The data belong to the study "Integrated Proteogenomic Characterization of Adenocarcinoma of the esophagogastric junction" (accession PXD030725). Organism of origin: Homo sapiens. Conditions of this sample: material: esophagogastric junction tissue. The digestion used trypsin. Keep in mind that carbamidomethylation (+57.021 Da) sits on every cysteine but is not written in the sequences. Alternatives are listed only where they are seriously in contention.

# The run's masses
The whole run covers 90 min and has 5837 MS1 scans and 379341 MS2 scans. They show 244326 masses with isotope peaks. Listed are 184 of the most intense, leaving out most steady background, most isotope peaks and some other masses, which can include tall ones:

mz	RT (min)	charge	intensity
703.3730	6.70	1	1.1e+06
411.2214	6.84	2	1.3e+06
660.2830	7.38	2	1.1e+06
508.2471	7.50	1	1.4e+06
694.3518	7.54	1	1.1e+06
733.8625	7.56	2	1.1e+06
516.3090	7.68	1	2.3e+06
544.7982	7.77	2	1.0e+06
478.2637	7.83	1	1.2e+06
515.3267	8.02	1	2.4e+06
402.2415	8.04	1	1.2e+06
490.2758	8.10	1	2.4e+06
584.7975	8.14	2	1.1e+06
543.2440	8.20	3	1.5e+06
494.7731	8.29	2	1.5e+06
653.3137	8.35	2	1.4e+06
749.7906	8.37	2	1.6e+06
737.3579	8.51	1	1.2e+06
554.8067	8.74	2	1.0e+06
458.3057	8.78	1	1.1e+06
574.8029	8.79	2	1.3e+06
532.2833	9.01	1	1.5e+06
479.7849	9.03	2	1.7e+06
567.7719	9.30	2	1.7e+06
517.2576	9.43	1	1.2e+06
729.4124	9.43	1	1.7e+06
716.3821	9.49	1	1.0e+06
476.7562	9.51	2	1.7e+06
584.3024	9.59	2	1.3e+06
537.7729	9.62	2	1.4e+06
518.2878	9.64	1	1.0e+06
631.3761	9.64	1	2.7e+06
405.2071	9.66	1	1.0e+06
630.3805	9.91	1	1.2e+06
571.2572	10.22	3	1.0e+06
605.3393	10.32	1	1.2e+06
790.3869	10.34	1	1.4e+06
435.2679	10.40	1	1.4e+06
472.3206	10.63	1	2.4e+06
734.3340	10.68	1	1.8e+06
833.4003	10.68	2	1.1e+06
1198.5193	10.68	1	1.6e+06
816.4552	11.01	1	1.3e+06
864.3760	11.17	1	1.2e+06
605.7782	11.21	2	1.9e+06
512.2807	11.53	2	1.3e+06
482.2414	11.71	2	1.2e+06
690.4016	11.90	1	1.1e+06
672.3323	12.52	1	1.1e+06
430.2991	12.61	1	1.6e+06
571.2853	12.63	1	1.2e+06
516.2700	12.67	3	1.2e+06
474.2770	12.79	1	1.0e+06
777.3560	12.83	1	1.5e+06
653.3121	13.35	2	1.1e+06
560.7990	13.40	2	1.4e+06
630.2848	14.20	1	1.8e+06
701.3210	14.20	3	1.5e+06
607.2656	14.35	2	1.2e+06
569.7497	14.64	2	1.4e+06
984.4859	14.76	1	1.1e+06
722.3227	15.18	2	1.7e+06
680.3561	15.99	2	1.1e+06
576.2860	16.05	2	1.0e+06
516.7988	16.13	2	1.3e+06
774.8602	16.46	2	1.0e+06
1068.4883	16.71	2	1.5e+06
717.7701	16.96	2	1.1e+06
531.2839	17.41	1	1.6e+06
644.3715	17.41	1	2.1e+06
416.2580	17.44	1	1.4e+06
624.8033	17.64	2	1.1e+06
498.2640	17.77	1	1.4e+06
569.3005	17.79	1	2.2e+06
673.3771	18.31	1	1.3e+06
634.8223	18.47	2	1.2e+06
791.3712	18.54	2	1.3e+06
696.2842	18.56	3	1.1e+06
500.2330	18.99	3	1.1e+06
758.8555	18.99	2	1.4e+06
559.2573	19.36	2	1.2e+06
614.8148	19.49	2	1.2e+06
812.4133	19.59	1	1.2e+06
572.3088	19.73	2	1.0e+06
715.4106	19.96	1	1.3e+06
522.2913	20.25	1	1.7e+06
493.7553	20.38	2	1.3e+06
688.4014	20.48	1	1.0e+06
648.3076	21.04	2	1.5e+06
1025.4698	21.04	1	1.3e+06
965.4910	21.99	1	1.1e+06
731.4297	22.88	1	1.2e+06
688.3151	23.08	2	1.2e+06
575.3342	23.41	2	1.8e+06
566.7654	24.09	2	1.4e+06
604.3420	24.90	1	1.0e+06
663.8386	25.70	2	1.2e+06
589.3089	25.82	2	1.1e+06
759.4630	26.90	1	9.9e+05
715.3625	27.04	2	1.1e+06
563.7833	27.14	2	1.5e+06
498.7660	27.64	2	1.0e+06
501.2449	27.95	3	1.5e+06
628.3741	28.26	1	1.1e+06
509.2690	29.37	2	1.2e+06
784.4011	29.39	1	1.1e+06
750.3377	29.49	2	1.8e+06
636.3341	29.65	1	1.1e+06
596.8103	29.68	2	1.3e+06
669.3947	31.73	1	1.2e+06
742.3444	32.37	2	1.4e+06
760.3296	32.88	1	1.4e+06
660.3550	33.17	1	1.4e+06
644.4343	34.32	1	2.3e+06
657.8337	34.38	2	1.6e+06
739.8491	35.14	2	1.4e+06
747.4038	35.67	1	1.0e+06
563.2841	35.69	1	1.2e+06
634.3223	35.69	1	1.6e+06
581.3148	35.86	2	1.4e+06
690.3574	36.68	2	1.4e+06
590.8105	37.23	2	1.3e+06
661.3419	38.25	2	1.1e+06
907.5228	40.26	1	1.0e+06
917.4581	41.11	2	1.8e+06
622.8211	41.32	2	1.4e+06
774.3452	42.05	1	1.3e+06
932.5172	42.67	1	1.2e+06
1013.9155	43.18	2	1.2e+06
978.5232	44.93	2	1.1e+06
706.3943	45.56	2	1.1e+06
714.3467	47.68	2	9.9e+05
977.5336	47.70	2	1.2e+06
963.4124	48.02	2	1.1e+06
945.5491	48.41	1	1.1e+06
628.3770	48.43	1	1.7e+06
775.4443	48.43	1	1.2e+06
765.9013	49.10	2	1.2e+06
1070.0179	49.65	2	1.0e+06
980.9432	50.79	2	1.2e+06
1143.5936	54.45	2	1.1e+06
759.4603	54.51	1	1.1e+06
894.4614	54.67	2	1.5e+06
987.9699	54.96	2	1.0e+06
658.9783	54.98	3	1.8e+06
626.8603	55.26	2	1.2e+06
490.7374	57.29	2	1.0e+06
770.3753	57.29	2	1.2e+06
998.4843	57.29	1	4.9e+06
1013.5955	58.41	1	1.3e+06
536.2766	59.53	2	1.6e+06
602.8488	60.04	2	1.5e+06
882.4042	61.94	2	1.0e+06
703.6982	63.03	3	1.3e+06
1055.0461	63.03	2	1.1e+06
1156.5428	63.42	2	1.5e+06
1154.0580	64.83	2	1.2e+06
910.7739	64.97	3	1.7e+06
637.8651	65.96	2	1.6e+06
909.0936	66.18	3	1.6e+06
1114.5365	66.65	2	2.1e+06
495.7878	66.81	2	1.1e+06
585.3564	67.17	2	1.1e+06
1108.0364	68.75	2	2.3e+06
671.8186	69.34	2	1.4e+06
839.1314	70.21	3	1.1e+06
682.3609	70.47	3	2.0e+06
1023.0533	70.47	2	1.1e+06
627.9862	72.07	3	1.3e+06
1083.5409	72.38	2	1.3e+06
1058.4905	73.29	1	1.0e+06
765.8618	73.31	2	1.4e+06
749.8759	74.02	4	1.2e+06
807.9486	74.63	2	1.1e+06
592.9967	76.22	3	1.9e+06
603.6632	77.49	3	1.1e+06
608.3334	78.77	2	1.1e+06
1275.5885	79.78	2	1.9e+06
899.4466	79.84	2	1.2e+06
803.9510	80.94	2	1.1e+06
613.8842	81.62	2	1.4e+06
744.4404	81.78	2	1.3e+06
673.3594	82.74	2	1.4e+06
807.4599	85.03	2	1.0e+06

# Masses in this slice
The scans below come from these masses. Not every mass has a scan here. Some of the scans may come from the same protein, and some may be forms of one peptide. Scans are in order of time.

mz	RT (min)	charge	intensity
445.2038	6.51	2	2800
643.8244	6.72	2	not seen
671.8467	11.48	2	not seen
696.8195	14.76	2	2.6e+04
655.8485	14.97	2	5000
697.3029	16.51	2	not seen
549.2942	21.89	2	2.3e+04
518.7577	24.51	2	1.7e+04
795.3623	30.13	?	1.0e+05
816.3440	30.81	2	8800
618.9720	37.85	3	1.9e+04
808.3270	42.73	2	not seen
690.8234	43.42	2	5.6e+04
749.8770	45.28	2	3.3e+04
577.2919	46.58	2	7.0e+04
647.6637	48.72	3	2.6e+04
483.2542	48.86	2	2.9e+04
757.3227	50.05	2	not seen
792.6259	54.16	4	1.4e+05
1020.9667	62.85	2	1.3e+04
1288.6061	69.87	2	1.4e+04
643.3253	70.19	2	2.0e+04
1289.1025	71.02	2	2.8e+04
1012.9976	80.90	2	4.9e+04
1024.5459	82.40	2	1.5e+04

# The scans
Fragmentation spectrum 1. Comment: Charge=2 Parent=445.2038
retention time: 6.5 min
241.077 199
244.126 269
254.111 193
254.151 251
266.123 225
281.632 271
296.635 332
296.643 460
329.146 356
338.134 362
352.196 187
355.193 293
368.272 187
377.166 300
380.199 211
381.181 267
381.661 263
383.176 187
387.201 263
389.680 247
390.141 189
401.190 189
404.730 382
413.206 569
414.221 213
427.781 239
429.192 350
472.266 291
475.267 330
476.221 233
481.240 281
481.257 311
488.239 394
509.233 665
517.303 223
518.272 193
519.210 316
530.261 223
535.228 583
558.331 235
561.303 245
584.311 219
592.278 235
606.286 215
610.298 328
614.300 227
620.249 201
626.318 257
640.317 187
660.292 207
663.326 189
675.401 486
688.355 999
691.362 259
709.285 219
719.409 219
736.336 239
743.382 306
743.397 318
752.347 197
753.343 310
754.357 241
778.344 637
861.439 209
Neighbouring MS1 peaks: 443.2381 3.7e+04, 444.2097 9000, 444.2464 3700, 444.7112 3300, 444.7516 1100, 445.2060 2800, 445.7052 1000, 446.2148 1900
Likeliest peptide: HELEM(+15.99)SK
Posterior probability: 80%
Identified fragments: a(3) at 352.20 | b(3) at 380.20 | y(3) at 381.18 | prec-CH4SO++ at 413.21 | a(4) at 481.24 | b(4) at 509.23 | y(5)-NH3 at 606.29 | y(6)-CH4SO at 688.36 | y(6) at 752.35

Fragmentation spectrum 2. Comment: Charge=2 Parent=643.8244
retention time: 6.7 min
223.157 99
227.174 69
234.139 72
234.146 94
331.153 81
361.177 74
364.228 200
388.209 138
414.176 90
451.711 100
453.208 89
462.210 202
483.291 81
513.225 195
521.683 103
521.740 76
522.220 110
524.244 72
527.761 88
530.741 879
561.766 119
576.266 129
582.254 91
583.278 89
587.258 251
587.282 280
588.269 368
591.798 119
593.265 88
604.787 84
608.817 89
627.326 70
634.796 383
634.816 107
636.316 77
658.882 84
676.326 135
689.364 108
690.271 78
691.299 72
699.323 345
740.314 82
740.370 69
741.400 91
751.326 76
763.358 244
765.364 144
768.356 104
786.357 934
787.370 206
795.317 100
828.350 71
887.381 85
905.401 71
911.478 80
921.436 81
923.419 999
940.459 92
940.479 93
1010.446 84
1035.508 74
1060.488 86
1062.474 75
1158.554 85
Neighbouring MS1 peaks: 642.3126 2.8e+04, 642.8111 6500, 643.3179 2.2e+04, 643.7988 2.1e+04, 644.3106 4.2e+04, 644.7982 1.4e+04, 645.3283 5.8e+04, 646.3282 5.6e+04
Likeliest peptide: ILHHSTSYNSK
Posterior probability: 99%
Identified fragments: b(2) at 227.17 | y(2) at 234.15 | y(3)-NH3 at 331.15 | b(3) at 364.23 | internal LHH at 388.21 | y(8)-H2O++ at 453.21 | y(8)++ at 462.21 | b(4)-H2O at 483.29 | y(9)-H2O++ at 521.74 | y(9)-NH3++ at 522.22 | y(9)++ at 530.74 | b(10)-H2O++ at 561.77 | y(10)++ at 587.28 | prec-H2O++ at 634.82 | b(6) at 689.36 | y(6) at 699.32 | y(7)-H2O at 768.36 | y(7) at 786.36 | y(8)-H2O at 905.40 | b(8)-H2O at 921.44 | y(8) at 923.42 | b(9)-H2O at 1035.51 | y(9) at 1060.49

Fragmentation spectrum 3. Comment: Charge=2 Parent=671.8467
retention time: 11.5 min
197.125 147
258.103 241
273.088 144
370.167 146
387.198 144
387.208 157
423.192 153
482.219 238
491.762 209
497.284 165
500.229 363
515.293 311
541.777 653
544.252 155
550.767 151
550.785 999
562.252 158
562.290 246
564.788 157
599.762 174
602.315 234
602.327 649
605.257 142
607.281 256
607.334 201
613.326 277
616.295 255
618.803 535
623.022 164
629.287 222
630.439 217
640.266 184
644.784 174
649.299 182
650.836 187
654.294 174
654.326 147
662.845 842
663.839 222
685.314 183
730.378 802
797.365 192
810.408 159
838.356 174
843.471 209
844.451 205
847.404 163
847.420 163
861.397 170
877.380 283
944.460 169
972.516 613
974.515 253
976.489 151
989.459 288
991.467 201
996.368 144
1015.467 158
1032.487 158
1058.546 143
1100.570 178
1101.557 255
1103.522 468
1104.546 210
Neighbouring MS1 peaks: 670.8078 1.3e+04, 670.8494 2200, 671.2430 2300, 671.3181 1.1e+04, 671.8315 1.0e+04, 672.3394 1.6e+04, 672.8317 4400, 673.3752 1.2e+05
Likeliest peptide: EIQELQSKPDR
Posterior probability: 99%
Identified fragments: y(3)-NH3 at 370.17 | y(3) at 387.20 | b(4)-H2O at 482.22 | y(4)-H2O at 497.28 | b(4) at 500.23 | y(4) at 515.29 | y(9)-H2O++ at 541.78 | y(9)++ at 550.79 | y(5) at 602.33 | y(10)++ at 607.33 | b(5) at 613.33 | prec-H2O++ at 662.85 | y(6) at 730.38 | b(7)-H2O at 810.41 | y(7) at 843.47 | y(8) at 972.52 | y(9) at 1100.57

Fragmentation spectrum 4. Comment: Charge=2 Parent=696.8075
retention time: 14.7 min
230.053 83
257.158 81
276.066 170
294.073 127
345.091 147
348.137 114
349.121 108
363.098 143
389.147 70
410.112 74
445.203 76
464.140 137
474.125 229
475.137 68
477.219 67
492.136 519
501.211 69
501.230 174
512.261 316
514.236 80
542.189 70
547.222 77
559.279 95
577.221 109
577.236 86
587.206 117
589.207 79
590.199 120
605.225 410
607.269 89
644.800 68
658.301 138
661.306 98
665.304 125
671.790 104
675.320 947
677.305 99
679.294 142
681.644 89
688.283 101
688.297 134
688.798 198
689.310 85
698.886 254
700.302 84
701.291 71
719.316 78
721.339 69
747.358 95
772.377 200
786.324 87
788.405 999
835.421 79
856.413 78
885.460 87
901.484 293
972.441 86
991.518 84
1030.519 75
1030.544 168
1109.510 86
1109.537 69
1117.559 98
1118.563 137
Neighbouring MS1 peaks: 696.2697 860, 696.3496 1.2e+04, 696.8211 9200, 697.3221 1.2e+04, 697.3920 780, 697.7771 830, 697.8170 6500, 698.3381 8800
Likeliest peptide: CDSEILYNNHK
Posterior probability: 99%
Identified fragments: b(2) at 276.07 | b(3)-H2O at 345.09 | b(3) at 363.10 | b(4)-H2O at 474.13 | b(4) at 492.14 | y(4) at 512.26 | y(9)++ at 559.28 | b(5)-H2O at 587.21 | b(5) at 605.23 | y(5)-NH3 at 658.30 | y(5) at 675.32 | prec-NH3++ at 688.30 | prec-NH3++ 13C at 688.80 | b(6)-H2O at 700.30 | y(6) at 788.41 | y(7) at 901.48 | y(8) at 1030.54 | y(9) at 1117.56

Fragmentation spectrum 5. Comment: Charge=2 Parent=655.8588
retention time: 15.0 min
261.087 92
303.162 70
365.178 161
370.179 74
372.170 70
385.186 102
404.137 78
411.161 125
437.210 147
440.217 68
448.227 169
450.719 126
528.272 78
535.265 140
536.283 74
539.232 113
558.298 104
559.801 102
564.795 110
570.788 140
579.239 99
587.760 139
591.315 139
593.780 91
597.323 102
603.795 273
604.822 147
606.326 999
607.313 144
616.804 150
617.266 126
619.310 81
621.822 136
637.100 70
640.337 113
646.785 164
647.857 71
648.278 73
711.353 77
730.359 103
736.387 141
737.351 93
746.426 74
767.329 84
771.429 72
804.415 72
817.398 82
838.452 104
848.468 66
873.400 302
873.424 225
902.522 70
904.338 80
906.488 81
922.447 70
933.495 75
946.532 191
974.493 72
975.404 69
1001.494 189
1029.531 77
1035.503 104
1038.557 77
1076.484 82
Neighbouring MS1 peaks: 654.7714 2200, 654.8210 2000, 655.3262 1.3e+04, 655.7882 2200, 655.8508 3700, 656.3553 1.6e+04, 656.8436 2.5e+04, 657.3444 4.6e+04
Likeliest peptide: VPLKHELEMSK
Posterior probability: 99%
Identified fragments: y(3) at 365.18 | y(7)++ at 437.21 | y(10)-H2O++ at 597.32 | y(10)++ at 606.33 | y(5) at 607.31 | y(7) at 873.42 | b(8) at 946.53 | y(8) at 1001.49

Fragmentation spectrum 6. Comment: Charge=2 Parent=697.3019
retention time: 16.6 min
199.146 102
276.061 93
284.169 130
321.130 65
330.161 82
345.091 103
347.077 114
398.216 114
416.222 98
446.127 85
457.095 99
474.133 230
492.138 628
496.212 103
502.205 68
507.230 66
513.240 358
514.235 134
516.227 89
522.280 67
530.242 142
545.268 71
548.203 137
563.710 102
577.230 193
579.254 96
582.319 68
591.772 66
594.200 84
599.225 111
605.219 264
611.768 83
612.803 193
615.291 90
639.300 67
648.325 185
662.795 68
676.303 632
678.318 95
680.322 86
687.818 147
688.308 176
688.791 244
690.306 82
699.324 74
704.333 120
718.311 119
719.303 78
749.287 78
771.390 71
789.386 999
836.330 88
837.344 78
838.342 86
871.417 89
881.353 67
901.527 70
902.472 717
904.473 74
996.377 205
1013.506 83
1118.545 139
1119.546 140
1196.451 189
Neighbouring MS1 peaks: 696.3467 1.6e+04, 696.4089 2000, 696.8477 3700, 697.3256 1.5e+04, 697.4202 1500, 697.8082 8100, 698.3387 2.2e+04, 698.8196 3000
Compared with scan 4, this peptide measures about 0.99 Da heavier. Shared peaks include that scan's b(2), b(4) and b(5). Moved by the same mass: that scan's y(4) to 513.24, y(5) to 676.30, y(6) to 789.39, y(7) to 902.47, y(9) to 1118.55.
Likeliest peptide: CDSEILYN(+0.98)NHK
Posterior probability: 80%
Not ruled out: CDSEILYNN(+0.98)HK (15%)
Identified fragments (best match): b(2) at 276.06 | y(2) at 284.17 | b(3)-H2O at 345.09 | y(3) at 398.22 | b(4)-H2O at 474.13 | b(4) at 492.14 | y(4)-NH3 at 496.21 | y(4) at 513.24 | a(5) at 577.23 | b(5) at 605.22 | y(5) at 676.30 | prec-H2O++ at 688.31 | prec-NH3++ at 688.79 | a(6) at 690.31 | b(6) at 718.31 | y(6) at 789.39 | b(7) at 881.35 | y(7) at 902.47 | y(8)-H2O at 1013.51 | y(9) at 1118.55 | y(9) 13C at 1119.55

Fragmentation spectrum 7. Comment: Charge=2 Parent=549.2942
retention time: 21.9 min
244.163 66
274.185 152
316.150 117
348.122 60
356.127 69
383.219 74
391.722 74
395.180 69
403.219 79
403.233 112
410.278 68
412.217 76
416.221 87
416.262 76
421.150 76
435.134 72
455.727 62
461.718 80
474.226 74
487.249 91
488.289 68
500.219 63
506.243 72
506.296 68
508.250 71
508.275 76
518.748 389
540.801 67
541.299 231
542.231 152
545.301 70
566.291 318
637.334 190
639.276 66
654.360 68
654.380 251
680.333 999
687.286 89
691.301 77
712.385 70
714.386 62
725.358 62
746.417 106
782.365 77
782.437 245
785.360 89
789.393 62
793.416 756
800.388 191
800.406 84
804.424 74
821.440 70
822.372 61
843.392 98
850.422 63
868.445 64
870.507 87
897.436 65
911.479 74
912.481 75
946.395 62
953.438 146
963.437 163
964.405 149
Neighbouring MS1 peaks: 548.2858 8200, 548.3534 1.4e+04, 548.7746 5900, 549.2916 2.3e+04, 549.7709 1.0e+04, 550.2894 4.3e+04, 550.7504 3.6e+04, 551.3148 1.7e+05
Likeliest peptide: SVEQLPAEPK
Posterior probability: 75%
Identified fragments: y(2) at 244.16 | b(3) at 316.15 | y(7)++ at 391.72 | y(5) at 541.30 | y(6) at 654.38 | y(7) at 782.44 | y(8) at 911.48 | y(8) 13C at 912.48

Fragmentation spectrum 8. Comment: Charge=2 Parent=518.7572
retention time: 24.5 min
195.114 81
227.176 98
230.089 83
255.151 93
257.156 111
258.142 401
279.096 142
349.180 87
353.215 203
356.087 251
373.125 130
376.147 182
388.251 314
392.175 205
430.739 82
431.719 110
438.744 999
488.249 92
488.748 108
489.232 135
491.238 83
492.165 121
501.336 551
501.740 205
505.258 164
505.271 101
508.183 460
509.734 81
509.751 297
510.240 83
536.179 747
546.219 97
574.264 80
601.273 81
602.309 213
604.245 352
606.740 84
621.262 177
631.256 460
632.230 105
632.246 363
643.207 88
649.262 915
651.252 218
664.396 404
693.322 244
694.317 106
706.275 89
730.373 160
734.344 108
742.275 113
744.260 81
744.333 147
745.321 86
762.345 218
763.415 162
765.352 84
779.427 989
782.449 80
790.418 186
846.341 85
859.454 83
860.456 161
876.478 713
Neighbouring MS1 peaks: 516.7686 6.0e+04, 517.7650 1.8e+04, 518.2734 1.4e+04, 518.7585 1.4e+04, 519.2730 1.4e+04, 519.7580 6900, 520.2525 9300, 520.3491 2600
Likeliest peptide: CPDYIIQK
Posterior probability: 99%
Identified fragments: internal II at 227.18 | y(2)-NH3 at 258.14 | internal DY at 279.10 | internal PDY at 376.15 | y(3) at 388.25 | y(7)++ at 438.74 | internal PDYI at 489.23 | y(4) at 501.34 | a(4) at 508.18 | prec-H2O++ at 509.75 | prec-NH3++ at 510.24 | b(4) at 536.18 | b(5)-H2O at 631.26 | b(5) at 649.26 | y(5) at 664.40 | internal PDYIIQ at 730.37 | b(6)-H2O at 744.33 | b(6) at 762.35 | y(6) at 779.43 | y(7)-NH3 at 859.45 | y(7) at 876.48

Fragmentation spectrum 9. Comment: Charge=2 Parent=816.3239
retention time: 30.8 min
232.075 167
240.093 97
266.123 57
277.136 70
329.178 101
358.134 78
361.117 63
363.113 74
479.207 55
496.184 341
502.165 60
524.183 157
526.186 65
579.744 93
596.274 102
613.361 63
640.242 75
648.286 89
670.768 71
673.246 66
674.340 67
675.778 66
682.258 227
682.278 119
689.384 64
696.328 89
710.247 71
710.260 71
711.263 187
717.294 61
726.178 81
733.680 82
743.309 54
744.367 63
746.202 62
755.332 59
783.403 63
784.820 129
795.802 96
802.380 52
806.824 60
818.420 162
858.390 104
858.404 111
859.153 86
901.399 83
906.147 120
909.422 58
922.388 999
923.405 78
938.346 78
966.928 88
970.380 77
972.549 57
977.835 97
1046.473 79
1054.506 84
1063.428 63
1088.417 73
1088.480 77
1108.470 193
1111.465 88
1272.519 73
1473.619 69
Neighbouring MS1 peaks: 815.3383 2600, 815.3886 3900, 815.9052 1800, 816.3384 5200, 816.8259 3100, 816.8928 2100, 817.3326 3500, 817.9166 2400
Likeliest peptide: CAEYWPSM(+15.99)EEGTR
Posterior probability: 90%
Identified fragments: b(2) at 232.08 | b(3) at 361.12 | a(4) at 496.18 | b(4) at 524.18 | b(5) at 710.26 | y(8)-CH4SO at 858.39 | y(8) at 922.39 | y(9) at 1108.47

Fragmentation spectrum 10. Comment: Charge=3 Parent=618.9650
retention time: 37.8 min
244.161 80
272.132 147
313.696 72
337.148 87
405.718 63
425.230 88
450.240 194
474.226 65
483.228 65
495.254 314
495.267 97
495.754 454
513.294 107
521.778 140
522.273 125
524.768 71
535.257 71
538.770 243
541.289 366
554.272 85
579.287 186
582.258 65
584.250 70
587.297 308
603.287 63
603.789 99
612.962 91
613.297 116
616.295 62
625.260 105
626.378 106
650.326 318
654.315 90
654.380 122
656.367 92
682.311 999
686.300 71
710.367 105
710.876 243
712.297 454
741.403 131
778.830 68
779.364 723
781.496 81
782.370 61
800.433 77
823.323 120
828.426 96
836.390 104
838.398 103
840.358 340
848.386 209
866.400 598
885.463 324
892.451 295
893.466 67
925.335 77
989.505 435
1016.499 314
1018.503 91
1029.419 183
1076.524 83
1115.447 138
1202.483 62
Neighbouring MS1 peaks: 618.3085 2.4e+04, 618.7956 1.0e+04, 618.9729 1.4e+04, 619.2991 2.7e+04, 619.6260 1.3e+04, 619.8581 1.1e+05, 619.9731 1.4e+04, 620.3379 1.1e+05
Likeliest peptide: RDPPSEPSPLEAEFQR
Posterior probability: 99%
Identified fragments: b(2) at 272.13 | y(3) at 450.24 | y(8)++ at 495.25 | b(5)-H2O at 535.26 | b(10)++ at 538.77 | y(4) at 579.29 | y(10)++ at 587.30 | b(11)++ at 603.29 | prec-H2O+++ at 612.96 | prec-NH3+++ at 613.30 | y(5) at 650.33 | a(6) at 654.32 | b(6) at 682.31 | b(7) at 779.36 | a(8) at 838.40 | b(8)-H2O at 848.39 | b(8) at 866.40 | y(7) at 892.45 | y(8) at 989.51 | b(10) at 1076.52
Likely co-fragmented peptide: GRPMVISSGMQSMDTMK (3+, m/z 619.29): b(5) at 541.29 | y(6) at 712.30 | b(7) at 741.40 | y(7) at 840.36 | b(9) at 885.46 | b(10) at 1016.50 | y(10) at 1115.45 | y(11) at 1202.48

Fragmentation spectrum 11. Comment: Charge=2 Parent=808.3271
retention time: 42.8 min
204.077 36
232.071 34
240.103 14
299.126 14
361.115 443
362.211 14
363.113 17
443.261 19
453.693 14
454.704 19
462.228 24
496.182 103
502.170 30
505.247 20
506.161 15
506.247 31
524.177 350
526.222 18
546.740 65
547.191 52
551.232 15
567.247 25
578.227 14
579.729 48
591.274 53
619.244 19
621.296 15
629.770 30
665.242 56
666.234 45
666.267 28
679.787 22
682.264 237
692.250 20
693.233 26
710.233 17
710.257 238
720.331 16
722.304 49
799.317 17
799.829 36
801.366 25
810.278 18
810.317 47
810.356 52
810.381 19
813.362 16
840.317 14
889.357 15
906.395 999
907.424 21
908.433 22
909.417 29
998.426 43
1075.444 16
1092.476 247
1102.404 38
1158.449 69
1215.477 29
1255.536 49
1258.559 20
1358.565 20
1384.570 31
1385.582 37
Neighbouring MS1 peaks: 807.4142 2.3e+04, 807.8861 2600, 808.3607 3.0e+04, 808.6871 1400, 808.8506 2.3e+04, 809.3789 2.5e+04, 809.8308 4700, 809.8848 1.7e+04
Relative to scan 9, the neutral mass is about 15.99 Da lighter. Recurring here: scan 9's b(2), b(3), b(4) and b(5). Moved by the same mass: scan 9's y(8) to 906.40, y(9) to 1092.48.
Likeliest peptide: CAEYWPSMEEGTR
Posterior probability: 99%
Identified fragments: a(2) at 204.08 | b(2) at 232.07 | b(3) at 361.12 | y(4) at 462.23 | a(4) at 496.18 | b(4)-H2O at 506.16 | b(4) at 524.18 | y(9)++ at 546.74 | y(5) at 591.27 | a(5) at 682.26 | b(5)-H2O at 692.25 | b(5) at 710.26 | y(6) at 722.30 | prec-H2O++ at 799.32 | y(8)-NH3 at 889.36 | y(8) at 906.40 | y(9)-NH3 at 1075.44 | y(9) at 1092.48 | y(10) at 1255.54 | y(11) at 1384.57 | y(11) 13C at 1385.58

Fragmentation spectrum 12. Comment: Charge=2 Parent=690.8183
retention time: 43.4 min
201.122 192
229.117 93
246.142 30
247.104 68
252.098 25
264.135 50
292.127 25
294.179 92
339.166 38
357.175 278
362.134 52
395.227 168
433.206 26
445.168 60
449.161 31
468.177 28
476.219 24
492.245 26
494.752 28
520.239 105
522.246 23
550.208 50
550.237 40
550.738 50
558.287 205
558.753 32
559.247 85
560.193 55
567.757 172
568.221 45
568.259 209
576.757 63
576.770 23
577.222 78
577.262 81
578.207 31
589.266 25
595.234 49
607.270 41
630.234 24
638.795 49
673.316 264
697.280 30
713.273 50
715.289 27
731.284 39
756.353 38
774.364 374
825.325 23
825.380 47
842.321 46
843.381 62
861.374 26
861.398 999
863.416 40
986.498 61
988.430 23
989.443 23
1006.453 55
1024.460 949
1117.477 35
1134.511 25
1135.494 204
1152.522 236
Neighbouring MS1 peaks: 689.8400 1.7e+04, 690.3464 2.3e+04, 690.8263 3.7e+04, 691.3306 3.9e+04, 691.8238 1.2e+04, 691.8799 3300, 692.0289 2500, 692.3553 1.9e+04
Likeliest peptide: DLQYSTDYTFK
Posterior probability: 99%
Identified fragments: a(2) at 201.12 | b(2) at 229.12 | internal QY-CO at 264.14 | internal QY at 292.13 | y(2) at 294.18 | b(3)-H2O at 339.17 | b(3) at 357.18 | y(3) at 395.23 | a(4) at 492.25 | b(4) at 520.24 | y(4) at 558.29 | y(9)-H2O++ at 567.76 | y(9)-H2O++ 13C at 568.26 | y(9)++ at 576.77 | b(5)-H2O at 589.27 | b(5) at 607.27 | y(5) at 673.32 | y(6)-H2O at 756.35 | y(6) at 774.36 | y(7)-H2O at 843.38 | y(7) at 861.40 | y(8)-H2O at 1006.45 | y(8) at 1024.46 | y(9)-H2O at 1134.51 | y(9)-NH3 at 1135.49 | y(9) at 1152.52

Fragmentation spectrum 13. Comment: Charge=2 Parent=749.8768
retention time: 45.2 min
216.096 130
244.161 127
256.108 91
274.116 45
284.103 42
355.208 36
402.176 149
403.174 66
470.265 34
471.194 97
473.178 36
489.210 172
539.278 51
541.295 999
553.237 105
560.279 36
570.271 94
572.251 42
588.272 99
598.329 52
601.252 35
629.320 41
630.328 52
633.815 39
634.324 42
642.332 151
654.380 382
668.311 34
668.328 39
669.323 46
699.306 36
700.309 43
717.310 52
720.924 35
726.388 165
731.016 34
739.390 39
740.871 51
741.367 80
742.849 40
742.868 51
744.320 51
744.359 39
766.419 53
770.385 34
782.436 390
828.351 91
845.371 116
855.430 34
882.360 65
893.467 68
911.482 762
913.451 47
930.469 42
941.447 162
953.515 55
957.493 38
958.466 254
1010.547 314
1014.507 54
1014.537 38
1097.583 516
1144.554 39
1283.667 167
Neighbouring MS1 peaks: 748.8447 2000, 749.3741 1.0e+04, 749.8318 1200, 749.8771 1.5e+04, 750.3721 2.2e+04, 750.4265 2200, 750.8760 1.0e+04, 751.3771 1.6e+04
Likeliest peptide: TNWSVEQLPAEPK
Posterior probability: 99%
Identified fragments: b(2) at 216.10 | y(2) at 244.16 | internal WS-H2O at 256.11 | internal WS at 274.12 | b(3) at 402.18 | b(4)-H2O at 471.19 | b(4) at 489.21 | y(5) at 541.30 | a(5) at 560.28 | b(5)-H2O at 570.27 | b(5) at 588.27 | y(11)-NH3++ at 633.82 | y(11)++ at 642.33 | y(6) at 654.38 | b(6)-H2O at 699.31 | b(6) at 717.31 | prec-H2O++ at 740.87 | prec-NH3++ at 741.37 | y(7) at 782.44 | b(7)-NH3 at 828.35 | b(7) at 845.37 | y(8)-H2O at 893.47 | y(8) at 911.48 | a(8) at 930.47 | b(8)-NH3 at 941.45 | b(8) at 958.47 | y(9) at 1010.55 | y(10) at 1097.58 | y(11) at 1283.67

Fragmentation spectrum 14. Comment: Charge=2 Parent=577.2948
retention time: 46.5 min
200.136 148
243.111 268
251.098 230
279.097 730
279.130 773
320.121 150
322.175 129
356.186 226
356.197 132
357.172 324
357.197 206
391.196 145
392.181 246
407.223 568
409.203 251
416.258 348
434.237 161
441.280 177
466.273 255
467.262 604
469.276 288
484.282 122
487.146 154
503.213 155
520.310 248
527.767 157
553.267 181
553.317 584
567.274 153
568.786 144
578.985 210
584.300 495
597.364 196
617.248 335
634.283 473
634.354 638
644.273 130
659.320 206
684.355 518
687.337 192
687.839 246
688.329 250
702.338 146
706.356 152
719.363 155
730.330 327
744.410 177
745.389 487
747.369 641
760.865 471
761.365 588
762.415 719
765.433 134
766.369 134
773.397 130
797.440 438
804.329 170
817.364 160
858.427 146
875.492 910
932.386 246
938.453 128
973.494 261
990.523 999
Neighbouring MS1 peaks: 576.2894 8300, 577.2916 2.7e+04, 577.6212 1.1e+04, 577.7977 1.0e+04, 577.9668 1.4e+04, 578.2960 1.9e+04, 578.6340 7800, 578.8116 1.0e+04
Likeliest peptide: YDLQNLKPY
Posterior probability: 99%
Identified fragments: a(2) at 251.10 | b(2) at 279.10 | y(2) at 279.13 | b(3) at 392.18 | y(3) at 407.22 | internal LQNL at 469.28 | b(4)-NH3 at 503.21 | y(4) at 520.31 | prec-NH3++ at 568.79 | b(5)-NH3 at 617.25 | b(5) at 634.28 | y(5) at 634.35 | b(6)-NH3 at 730.33 | y(6)-NH3 at 745.39 | b(6) at 747.37 | y(6) at 762.42 | b(7)-NH3 at 858.43 | y(7) at 875.49 | y(8)-NH3 at 973.49 | y(8) at 990.52

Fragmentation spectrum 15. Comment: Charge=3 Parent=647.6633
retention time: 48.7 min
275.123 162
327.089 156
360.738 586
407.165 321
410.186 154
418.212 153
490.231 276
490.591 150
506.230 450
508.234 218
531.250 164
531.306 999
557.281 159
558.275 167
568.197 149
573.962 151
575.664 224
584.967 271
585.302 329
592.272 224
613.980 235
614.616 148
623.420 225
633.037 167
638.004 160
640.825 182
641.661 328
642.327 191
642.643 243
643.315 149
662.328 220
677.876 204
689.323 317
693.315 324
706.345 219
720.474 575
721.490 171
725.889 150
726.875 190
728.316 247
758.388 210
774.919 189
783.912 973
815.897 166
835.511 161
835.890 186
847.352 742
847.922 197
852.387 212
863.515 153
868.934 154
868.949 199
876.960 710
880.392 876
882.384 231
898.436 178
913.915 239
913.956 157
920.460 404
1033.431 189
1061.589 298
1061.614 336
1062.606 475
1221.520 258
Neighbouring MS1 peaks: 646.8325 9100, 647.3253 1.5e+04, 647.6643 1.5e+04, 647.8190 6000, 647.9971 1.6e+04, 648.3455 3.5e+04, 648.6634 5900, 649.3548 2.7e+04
Likeliest peptide: TSWPDHGVPEDPHLLLK
Posterior probability: 99%
Identified fragments: y(6)++ at 360.74 | internal PDHG at 407.17 | y(9)++ at 531.31 | y(16)+++ at 613.98 | y(5) at 623.42 | prec-H2O+++ at 641.66 | y(12)++ at 677.88 | internal PEDPHL at 689.32 | y(6) at 720.47 | y(13)-NH3++ at 726.88 | b(13)++ at 728.32 | y(14)-H2O++ at 774.92 | y(14)++ at 783.91 | y(7) at 835.51 | y(15)++ at 876.96 | b(8) at 880.39 | y(16)++ at 920.46 | y(9) at 1061.59 | b(11) at 1221.52

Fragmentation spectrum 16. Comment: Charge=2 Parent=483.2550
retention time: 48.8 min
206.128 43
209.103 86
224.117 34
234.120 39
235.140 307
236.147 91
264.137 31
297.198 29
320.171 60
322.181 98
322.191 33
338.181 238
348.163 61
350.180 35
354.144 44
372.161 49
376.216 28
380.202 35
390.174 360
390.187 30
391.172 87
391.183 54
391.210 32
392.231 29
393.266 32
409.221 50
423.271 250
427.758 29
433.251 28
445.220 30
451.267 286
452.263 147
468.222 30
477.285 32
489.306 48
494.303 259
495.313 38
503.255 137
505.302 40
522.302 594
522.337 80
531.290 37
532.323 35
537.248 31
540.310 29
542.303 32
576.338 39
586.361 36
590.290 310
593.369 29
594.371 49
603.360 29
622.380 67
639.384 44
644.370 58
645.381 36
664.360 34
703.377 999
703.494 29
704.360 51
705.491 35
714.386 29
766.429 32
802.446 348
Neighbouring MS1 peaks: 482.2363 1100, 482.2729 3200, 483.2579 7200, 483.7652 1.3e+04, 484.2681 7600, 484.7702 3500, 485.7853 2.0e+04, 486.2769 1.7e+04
Likeliest peptide: YVLSLHAY
Posterior probability: 98%
Identified fragments: a(2) at 235.14 | internal SLH-H2O at 320.17 | internal SLH at 338.18 | b(3) at 376.22 | y(3) at 390.17 | internal LSLH at 451.27 | y(4) at 503.26 | b(5) at 576.34 | y(5) at 590.29 | y(6) at 703.38 | b(7)-H2O at 766.43 | y(7) at 802.45

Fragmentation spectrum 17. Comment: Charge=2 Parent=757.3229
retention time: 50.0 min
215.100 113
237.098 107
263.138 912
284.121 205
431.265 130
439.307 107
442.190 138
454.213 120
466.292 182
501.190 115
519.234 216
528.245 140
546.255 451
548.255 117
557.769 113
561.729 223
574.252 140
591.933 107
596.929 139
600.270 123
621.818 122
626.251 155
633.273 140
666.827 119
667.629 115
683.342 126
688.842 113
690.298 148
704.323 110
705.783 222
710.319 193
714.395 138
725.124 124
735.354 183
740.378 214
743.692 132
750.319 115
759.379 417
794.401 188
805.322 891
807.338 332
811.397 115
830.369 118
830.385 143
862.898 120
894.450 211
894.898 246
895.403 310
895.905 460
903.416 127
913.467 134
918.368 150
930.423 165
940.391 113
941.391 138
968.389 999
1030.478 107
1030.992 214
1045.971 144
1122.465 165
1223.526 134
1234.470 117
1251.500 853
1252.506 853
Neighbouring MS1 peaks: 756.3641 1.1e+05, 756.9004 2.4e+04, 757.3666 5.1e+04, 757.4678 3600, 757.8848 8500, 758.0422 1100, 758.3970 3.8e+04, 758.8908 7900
Likeliest peptide: AYFHNGDYPGEPF
Posterior probability: 99%
Identified fragments: y(2) at 263.14 | internal PGE at 284.12 | b(4) at 519.23 | y(5)-H2O at 528.25 | y(5) at 546.26 | b(10)++ at 561.73 | b(11)++ at 626.25 | b(5) at 633.27 | b(6) at 690.30 | b(7) at 805.32 | a(8) at 940.39 | b(8) at 968.39 | b(10) at 1122.47 | b(11)-NH3 at 1234.47 | b(11) at 1251.50 | b(11) 13C at 1252.51

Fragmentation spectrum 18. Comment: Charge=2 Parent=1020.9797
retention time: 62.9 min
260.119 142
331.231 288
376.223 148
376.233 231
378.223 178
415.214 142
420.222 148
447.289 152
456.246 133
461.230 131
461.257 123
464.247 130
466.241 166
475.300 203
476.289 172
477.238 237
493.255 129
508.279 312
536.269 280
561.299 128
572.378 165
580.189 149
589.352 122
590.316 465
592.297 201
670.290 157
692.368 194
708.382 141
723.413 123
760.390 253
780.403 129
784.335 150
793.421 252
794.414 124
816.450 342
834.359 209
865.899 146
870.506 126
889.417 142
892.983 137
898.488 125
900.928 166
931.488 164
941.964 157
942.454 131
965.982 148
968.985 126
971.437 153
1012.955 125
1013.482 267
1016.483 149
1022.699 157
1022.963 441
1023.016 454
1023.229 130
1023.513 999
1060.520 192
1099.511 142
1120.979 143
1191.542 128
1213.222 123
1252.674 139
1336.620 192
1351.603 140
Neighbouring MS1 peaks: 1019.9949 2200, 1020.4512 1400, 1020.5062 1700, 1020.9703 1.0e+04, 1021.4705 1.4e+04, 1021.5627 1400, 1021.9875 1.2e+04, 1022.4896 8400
Likeliest peptide: TGTYIGIDAM(+15.99)LEGLEAENK
Posterior probability: 90%
Identified fragments: b(3) at 260.12 | y(4) at 461.23 | y(9)-NH3++ at 493.26 | b(5) at 536.27 | y(7) at 760.39 | y(8) at 889.42 | y(17)++ at 941.96

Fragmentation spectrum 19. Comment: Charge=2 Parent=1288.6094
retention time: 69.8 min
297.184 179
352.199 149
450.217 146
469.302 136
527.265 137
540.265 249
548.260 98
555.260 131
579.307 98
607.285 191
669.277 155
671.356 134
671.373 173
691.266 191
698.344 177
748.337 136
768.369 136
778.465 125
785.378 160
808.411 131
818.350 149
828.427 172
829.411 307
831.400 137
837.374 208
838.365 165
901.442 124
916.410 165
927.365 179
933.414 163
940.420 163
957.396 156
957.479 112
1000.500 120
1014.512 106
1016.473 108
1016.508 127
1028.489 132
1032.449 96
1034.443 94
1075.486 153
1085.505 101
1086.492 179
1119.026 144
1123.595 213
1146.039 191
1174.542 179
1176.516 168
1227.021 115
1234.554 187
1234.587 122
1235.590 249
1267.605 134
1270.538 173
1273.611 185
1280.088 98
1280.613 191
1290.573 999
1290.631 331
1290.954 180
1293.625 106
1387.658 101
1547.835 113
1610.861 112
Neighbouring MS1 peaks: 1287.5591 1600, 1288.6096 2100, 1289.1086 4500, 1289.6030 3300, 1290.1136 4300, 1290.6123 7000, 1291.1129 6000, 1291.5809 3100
Likeliest peptide: VELSEINGDAGSNYINASYIDGFK
Posterior probability: 90%
Identified fragments: b(5)-H2O at 540.27 | y(5) at 579.31 | b(6) at 671.36 | b(7)-NH3 at 768.37 | y(7) at 829.41 | b(9)-NH3 at 940.42 | b(10) at 1028.49 | b(11) at 1085.51 | y(22)++ at 1174.54 | y(11)-NH3 at 1273.61 | prec-NH3++ at 1280.09 | y(11) at 1290.63 | y(12)-NH3 at 1387.66

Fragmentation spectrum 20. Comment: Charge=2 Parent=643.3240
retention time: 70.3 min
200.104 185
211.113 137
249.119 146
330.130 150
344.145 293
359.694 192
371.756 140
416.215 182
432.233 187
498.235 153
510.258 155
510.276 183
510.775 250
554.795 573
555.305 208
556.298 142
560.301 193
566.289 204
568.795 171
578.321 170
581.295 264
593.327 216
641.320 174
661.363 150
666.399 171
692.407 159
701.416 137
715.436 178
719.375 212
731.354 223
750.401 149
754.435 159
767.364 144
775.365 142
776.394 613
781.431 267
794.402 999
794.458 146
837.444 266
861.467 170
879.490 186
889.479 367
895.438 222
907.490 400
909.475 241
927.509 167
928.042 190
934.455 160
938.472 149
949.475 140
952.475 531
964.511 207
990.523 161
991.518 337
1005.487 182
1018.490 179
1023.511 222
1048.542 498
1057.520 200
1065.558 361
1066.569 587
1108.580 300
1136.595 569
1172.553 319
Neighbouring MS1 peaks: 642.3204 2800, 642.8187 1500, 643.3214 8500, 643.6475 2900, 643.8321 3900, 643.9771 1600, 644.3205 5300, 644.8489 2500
Likeliest peptide: IDDVLHTLTGAM
Posterior probability: 99%
Identified fragments: internal DDV at 330.13 | b(3) at 344.15 | b(5) at 556.30 | b(11)++ at 568.80 | b(7)-H2O at 776.39 | b(7) at 794.40 | a(8) at 879.49 | b(8)-H2O at 889.48 | b(8) at 907.49 | b(9)-H2O at 990.52 | y(10) at 1057.52 | b(10) at 1065.56 | b(11) at 1136.60 | y(11) at 1172.55

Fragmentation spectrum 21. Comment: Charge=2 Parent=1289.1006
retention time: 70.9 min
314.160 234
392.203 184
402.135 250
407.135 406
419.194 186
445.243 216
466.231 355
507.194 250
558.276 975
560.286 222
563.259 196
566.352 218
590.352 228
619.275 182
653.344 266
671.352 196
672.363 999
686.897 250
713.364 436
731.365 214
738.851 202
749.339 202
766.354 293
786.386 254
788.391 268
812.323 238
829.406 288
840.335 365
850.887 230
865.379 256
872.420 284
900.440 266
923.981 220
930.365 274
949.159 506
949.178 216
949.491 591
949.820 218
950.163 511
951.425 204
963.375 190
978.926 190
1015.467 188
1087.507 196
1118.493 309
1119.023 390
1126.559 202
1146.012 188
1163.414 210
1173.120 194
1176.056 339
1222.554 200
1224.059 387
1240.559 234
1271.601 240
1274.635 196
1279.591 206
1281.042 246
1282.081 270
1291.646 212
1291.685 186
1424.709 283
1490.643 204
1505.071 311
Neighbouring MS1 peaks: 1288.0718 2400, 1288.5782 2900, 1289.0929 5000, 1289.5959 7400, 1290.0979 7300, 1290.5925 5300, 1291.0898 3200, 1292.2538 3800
Likeliest peptide: VELSEINGDAGSNYIN(+0.98)ASYIDGFK
Posterior probability: 40%
Not ruled out: VELSEIN(+0.98)GDAGSNYINASYIDGFK (25%)
Identified fragments (best match): y(4) at 466.23 | b(5) at 558.28 | b(6)-H2O at 653.34 | b(6) at 671.35 | y(14)-H2O++ at 766.35 | y(7) at 829.41 | y(8) at 900.44 | y(9) at 1015.47 | y(21)++ at 1118.49 | y(11) at 1291.65

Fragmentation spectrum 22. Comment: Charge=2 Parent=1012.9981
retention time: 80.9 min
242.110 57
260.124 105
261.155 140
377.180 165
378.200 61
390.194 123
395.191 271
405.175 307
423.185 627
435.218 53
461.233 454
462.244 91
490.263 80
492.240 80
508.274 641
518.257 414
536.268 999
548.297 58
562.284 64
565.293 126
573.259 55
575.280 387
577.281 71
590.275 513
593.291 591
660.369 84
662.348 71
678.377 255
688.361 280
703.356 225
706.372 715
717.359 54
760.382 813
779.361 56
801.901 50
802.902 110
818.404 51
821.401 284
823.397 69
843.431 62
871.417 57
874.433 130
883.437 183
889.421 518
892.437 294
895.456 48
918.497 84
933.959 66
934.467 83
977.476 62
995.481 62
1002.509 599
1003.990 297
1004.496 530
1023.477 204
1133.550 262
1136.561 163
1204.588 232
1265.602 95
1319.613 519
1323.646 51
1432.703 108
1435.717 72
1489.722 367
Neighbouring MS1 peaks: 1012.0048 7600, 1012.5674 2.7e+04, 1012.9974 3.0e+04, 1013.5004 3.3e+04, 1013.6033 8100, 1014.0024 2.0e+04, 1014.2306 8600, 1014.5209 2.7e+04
Compared with scan 18, this peptide measures about 15.96 Da lighter. Recurring here: that scan's b(3), b(5), y(4), y(7) and y(8).
Likeliest peptide: TGTYIGIDAMLEGLEAENK
Posterior probability: 99%
Identified fragments: b(3)-H2O at 242.11 | b(3) at 260.12 | y(2) at 261.16 | internal TYI at 378.20 | y(3) at 390.19 | a(4) at 395.19 | b(4)-H2O at 405.18 | b(4) at 423.19 | y(4) at 461.23 | a(5) at 508.27 | b(5)-H2O at 518.26 | b(5) at 536.27 | a(6) at 565.29 | b(6)-H2O at 575.28 | y(5) at 590.28 | b(6) at 593.29 | a(7) at 678.38 | b(7)-H2O at 688.36 | y(6) at 703.36 | b(7) at 706.37 | y(7) at 760.38 | y(15)++ at 801.90 | b(8) at 821.40 | y(8)-H2O at 871.42 | b(9)-H2O at 874.43 | y(16)++ at 883.44 | y(8) at 889.42 | b(9) at 892.44 | y(17)++ at 933.96 | y(17)++ 13C at 934.47 | a(10) at 995.48 | y(9) at 1002.51 | prec-H2O++ at 1003.99 | prec-H2O++ 13C at 1004.50 | b(10) at 1023.48 | y(10) at 1133.55 | b(11) at 1136.56 | y(11) at 1204.59 | b(12) at 1265.60 | y(12) at 1319.61 | y(13) at 1432.70 | b(14) at 1435.72 | y(14) at 1489.72

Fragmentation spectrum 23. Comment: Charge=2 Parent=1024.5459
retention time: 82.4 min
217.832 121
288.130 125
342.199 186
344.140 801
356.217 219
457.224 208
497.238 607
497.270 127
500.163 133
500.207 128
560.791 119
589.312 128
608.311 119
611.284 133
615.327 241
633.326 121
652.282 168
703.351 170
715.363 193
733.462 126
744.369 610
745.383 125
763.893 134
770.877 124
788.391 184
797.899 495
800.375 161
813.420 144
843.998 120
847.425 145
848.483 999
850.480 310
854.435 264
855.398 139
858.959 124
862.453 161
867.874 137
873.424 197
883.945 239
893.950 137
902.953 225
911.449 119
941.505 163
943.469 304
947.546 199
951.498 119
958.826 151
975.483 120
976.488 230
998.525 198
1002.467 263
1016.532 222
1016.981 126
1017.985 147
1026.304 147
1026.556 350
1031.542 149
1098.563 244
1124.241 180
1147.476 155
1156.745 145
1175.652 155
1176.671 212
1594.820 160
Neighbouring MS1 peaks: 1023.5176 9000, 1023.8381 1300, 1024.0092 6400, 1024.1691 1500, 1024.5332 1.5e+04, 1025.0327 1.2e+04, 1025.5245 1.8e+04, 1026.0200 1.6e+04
Likeliest peptide: LLESAETEEVVDIFQVVK
Posterior probability: 60%
Identified fragments: b(3) at 356.22 | internal EEVV at 457.22 | y(6) at 733.46 | b(7) at 744.37 | y(7) at 848.48 | b(8)-H2O at 855.40 | b(8) at 873.42 | y(16)-NH3++ at 902.95 | y(16)++ at 911.45 | y(8) at 947.55 | b(9) at 1002.47 | y(10) at 1175.65

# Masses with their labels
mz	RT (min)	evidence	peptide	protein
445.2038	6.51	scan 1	HELEM(+15.99)SK (uncertain)	PTPRC, if the peptide is right
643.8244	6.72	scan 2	ILHHSTSYNSK	PTPRC
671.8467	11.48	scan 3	EIQELQSKPDR	AFDN
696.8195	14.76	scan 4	CDSEILYNNHK	PTPRC
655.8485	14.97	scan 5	VPLKHELEMSK	PTPRC
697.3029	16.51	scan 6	CDSEILYN(+0.98)NHK (site uncertain)	PTPRC
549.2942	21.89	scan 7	SVEQLPAEPK (uncertain)	PTPRC, if the peptide is right
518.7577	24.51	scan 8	CPDYIIQK	PTPRC
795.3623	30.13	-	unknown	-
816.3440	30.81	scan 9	CAEYWPSM(+15.99)EEGTR	PTPRC
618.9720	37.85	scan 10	RDPPSEPSPLEAEFQR	PTPRC
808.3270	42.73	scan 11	CAEYWPSMEEGTR	PTPRC
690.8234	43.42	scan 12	DLQYSTDYTFK	PTPRC
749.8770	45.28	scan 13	TNWSVEQLPAEPK	PTPRC
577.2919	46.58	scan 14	YDLQNLKPY	PTPRC
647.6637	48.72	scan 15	TSWPDHGVPEDPHLLLK	PTPRC
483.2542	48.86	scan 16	YVLSLHAY	PTPRC
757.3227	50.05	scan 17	AYFHNGDYPGEPF	PTPRC
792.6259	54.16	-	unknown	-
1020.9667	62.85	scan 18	TGTYIGIDAM(+15.99)LEGLEAENK	PTPRC
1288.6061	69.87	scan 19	VELSEINGDAGSNYINASYIDGFK	PTPRC
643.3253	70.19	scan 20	IDDVLHTLTGAM	AFDN
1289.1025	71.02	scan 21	VELSEINGDAGSNYIN(+0.98)ASYIDGFK (only a guess)	PTPRC, if the peptide is right
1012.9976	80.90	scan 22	TGTYIGIDAMLEGLEAENK	PTPRC
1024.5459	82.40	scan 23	LLESAETEEVVDIFQVVK (uncertain)	PTPRC, if the peptide is right

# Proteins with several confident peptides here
- Scans 2, 4, 5, 6, 8, 9, 10, 11, 12, 13, 14, 15, 16, 17, 18, 19 and 22: 14 peptides of Receptor-type tyrosine-protein phosphatase C (PTPRC, P08575). These scans cover residues 367-377, 444-452, 455-462, 543-577, 694-717, 762-774, 789-796, 817-833, 860-878, 935-950, 985-995 and 1123-1135 of its 1306 residues. Scans 1, 7, 21 and 23 may belong here too.
- Scans 3 and 20: 2 peptides of Afadin (AFDN, P55196). These scans cover residues 759-770 and 1539-1549 of its 1824 residues.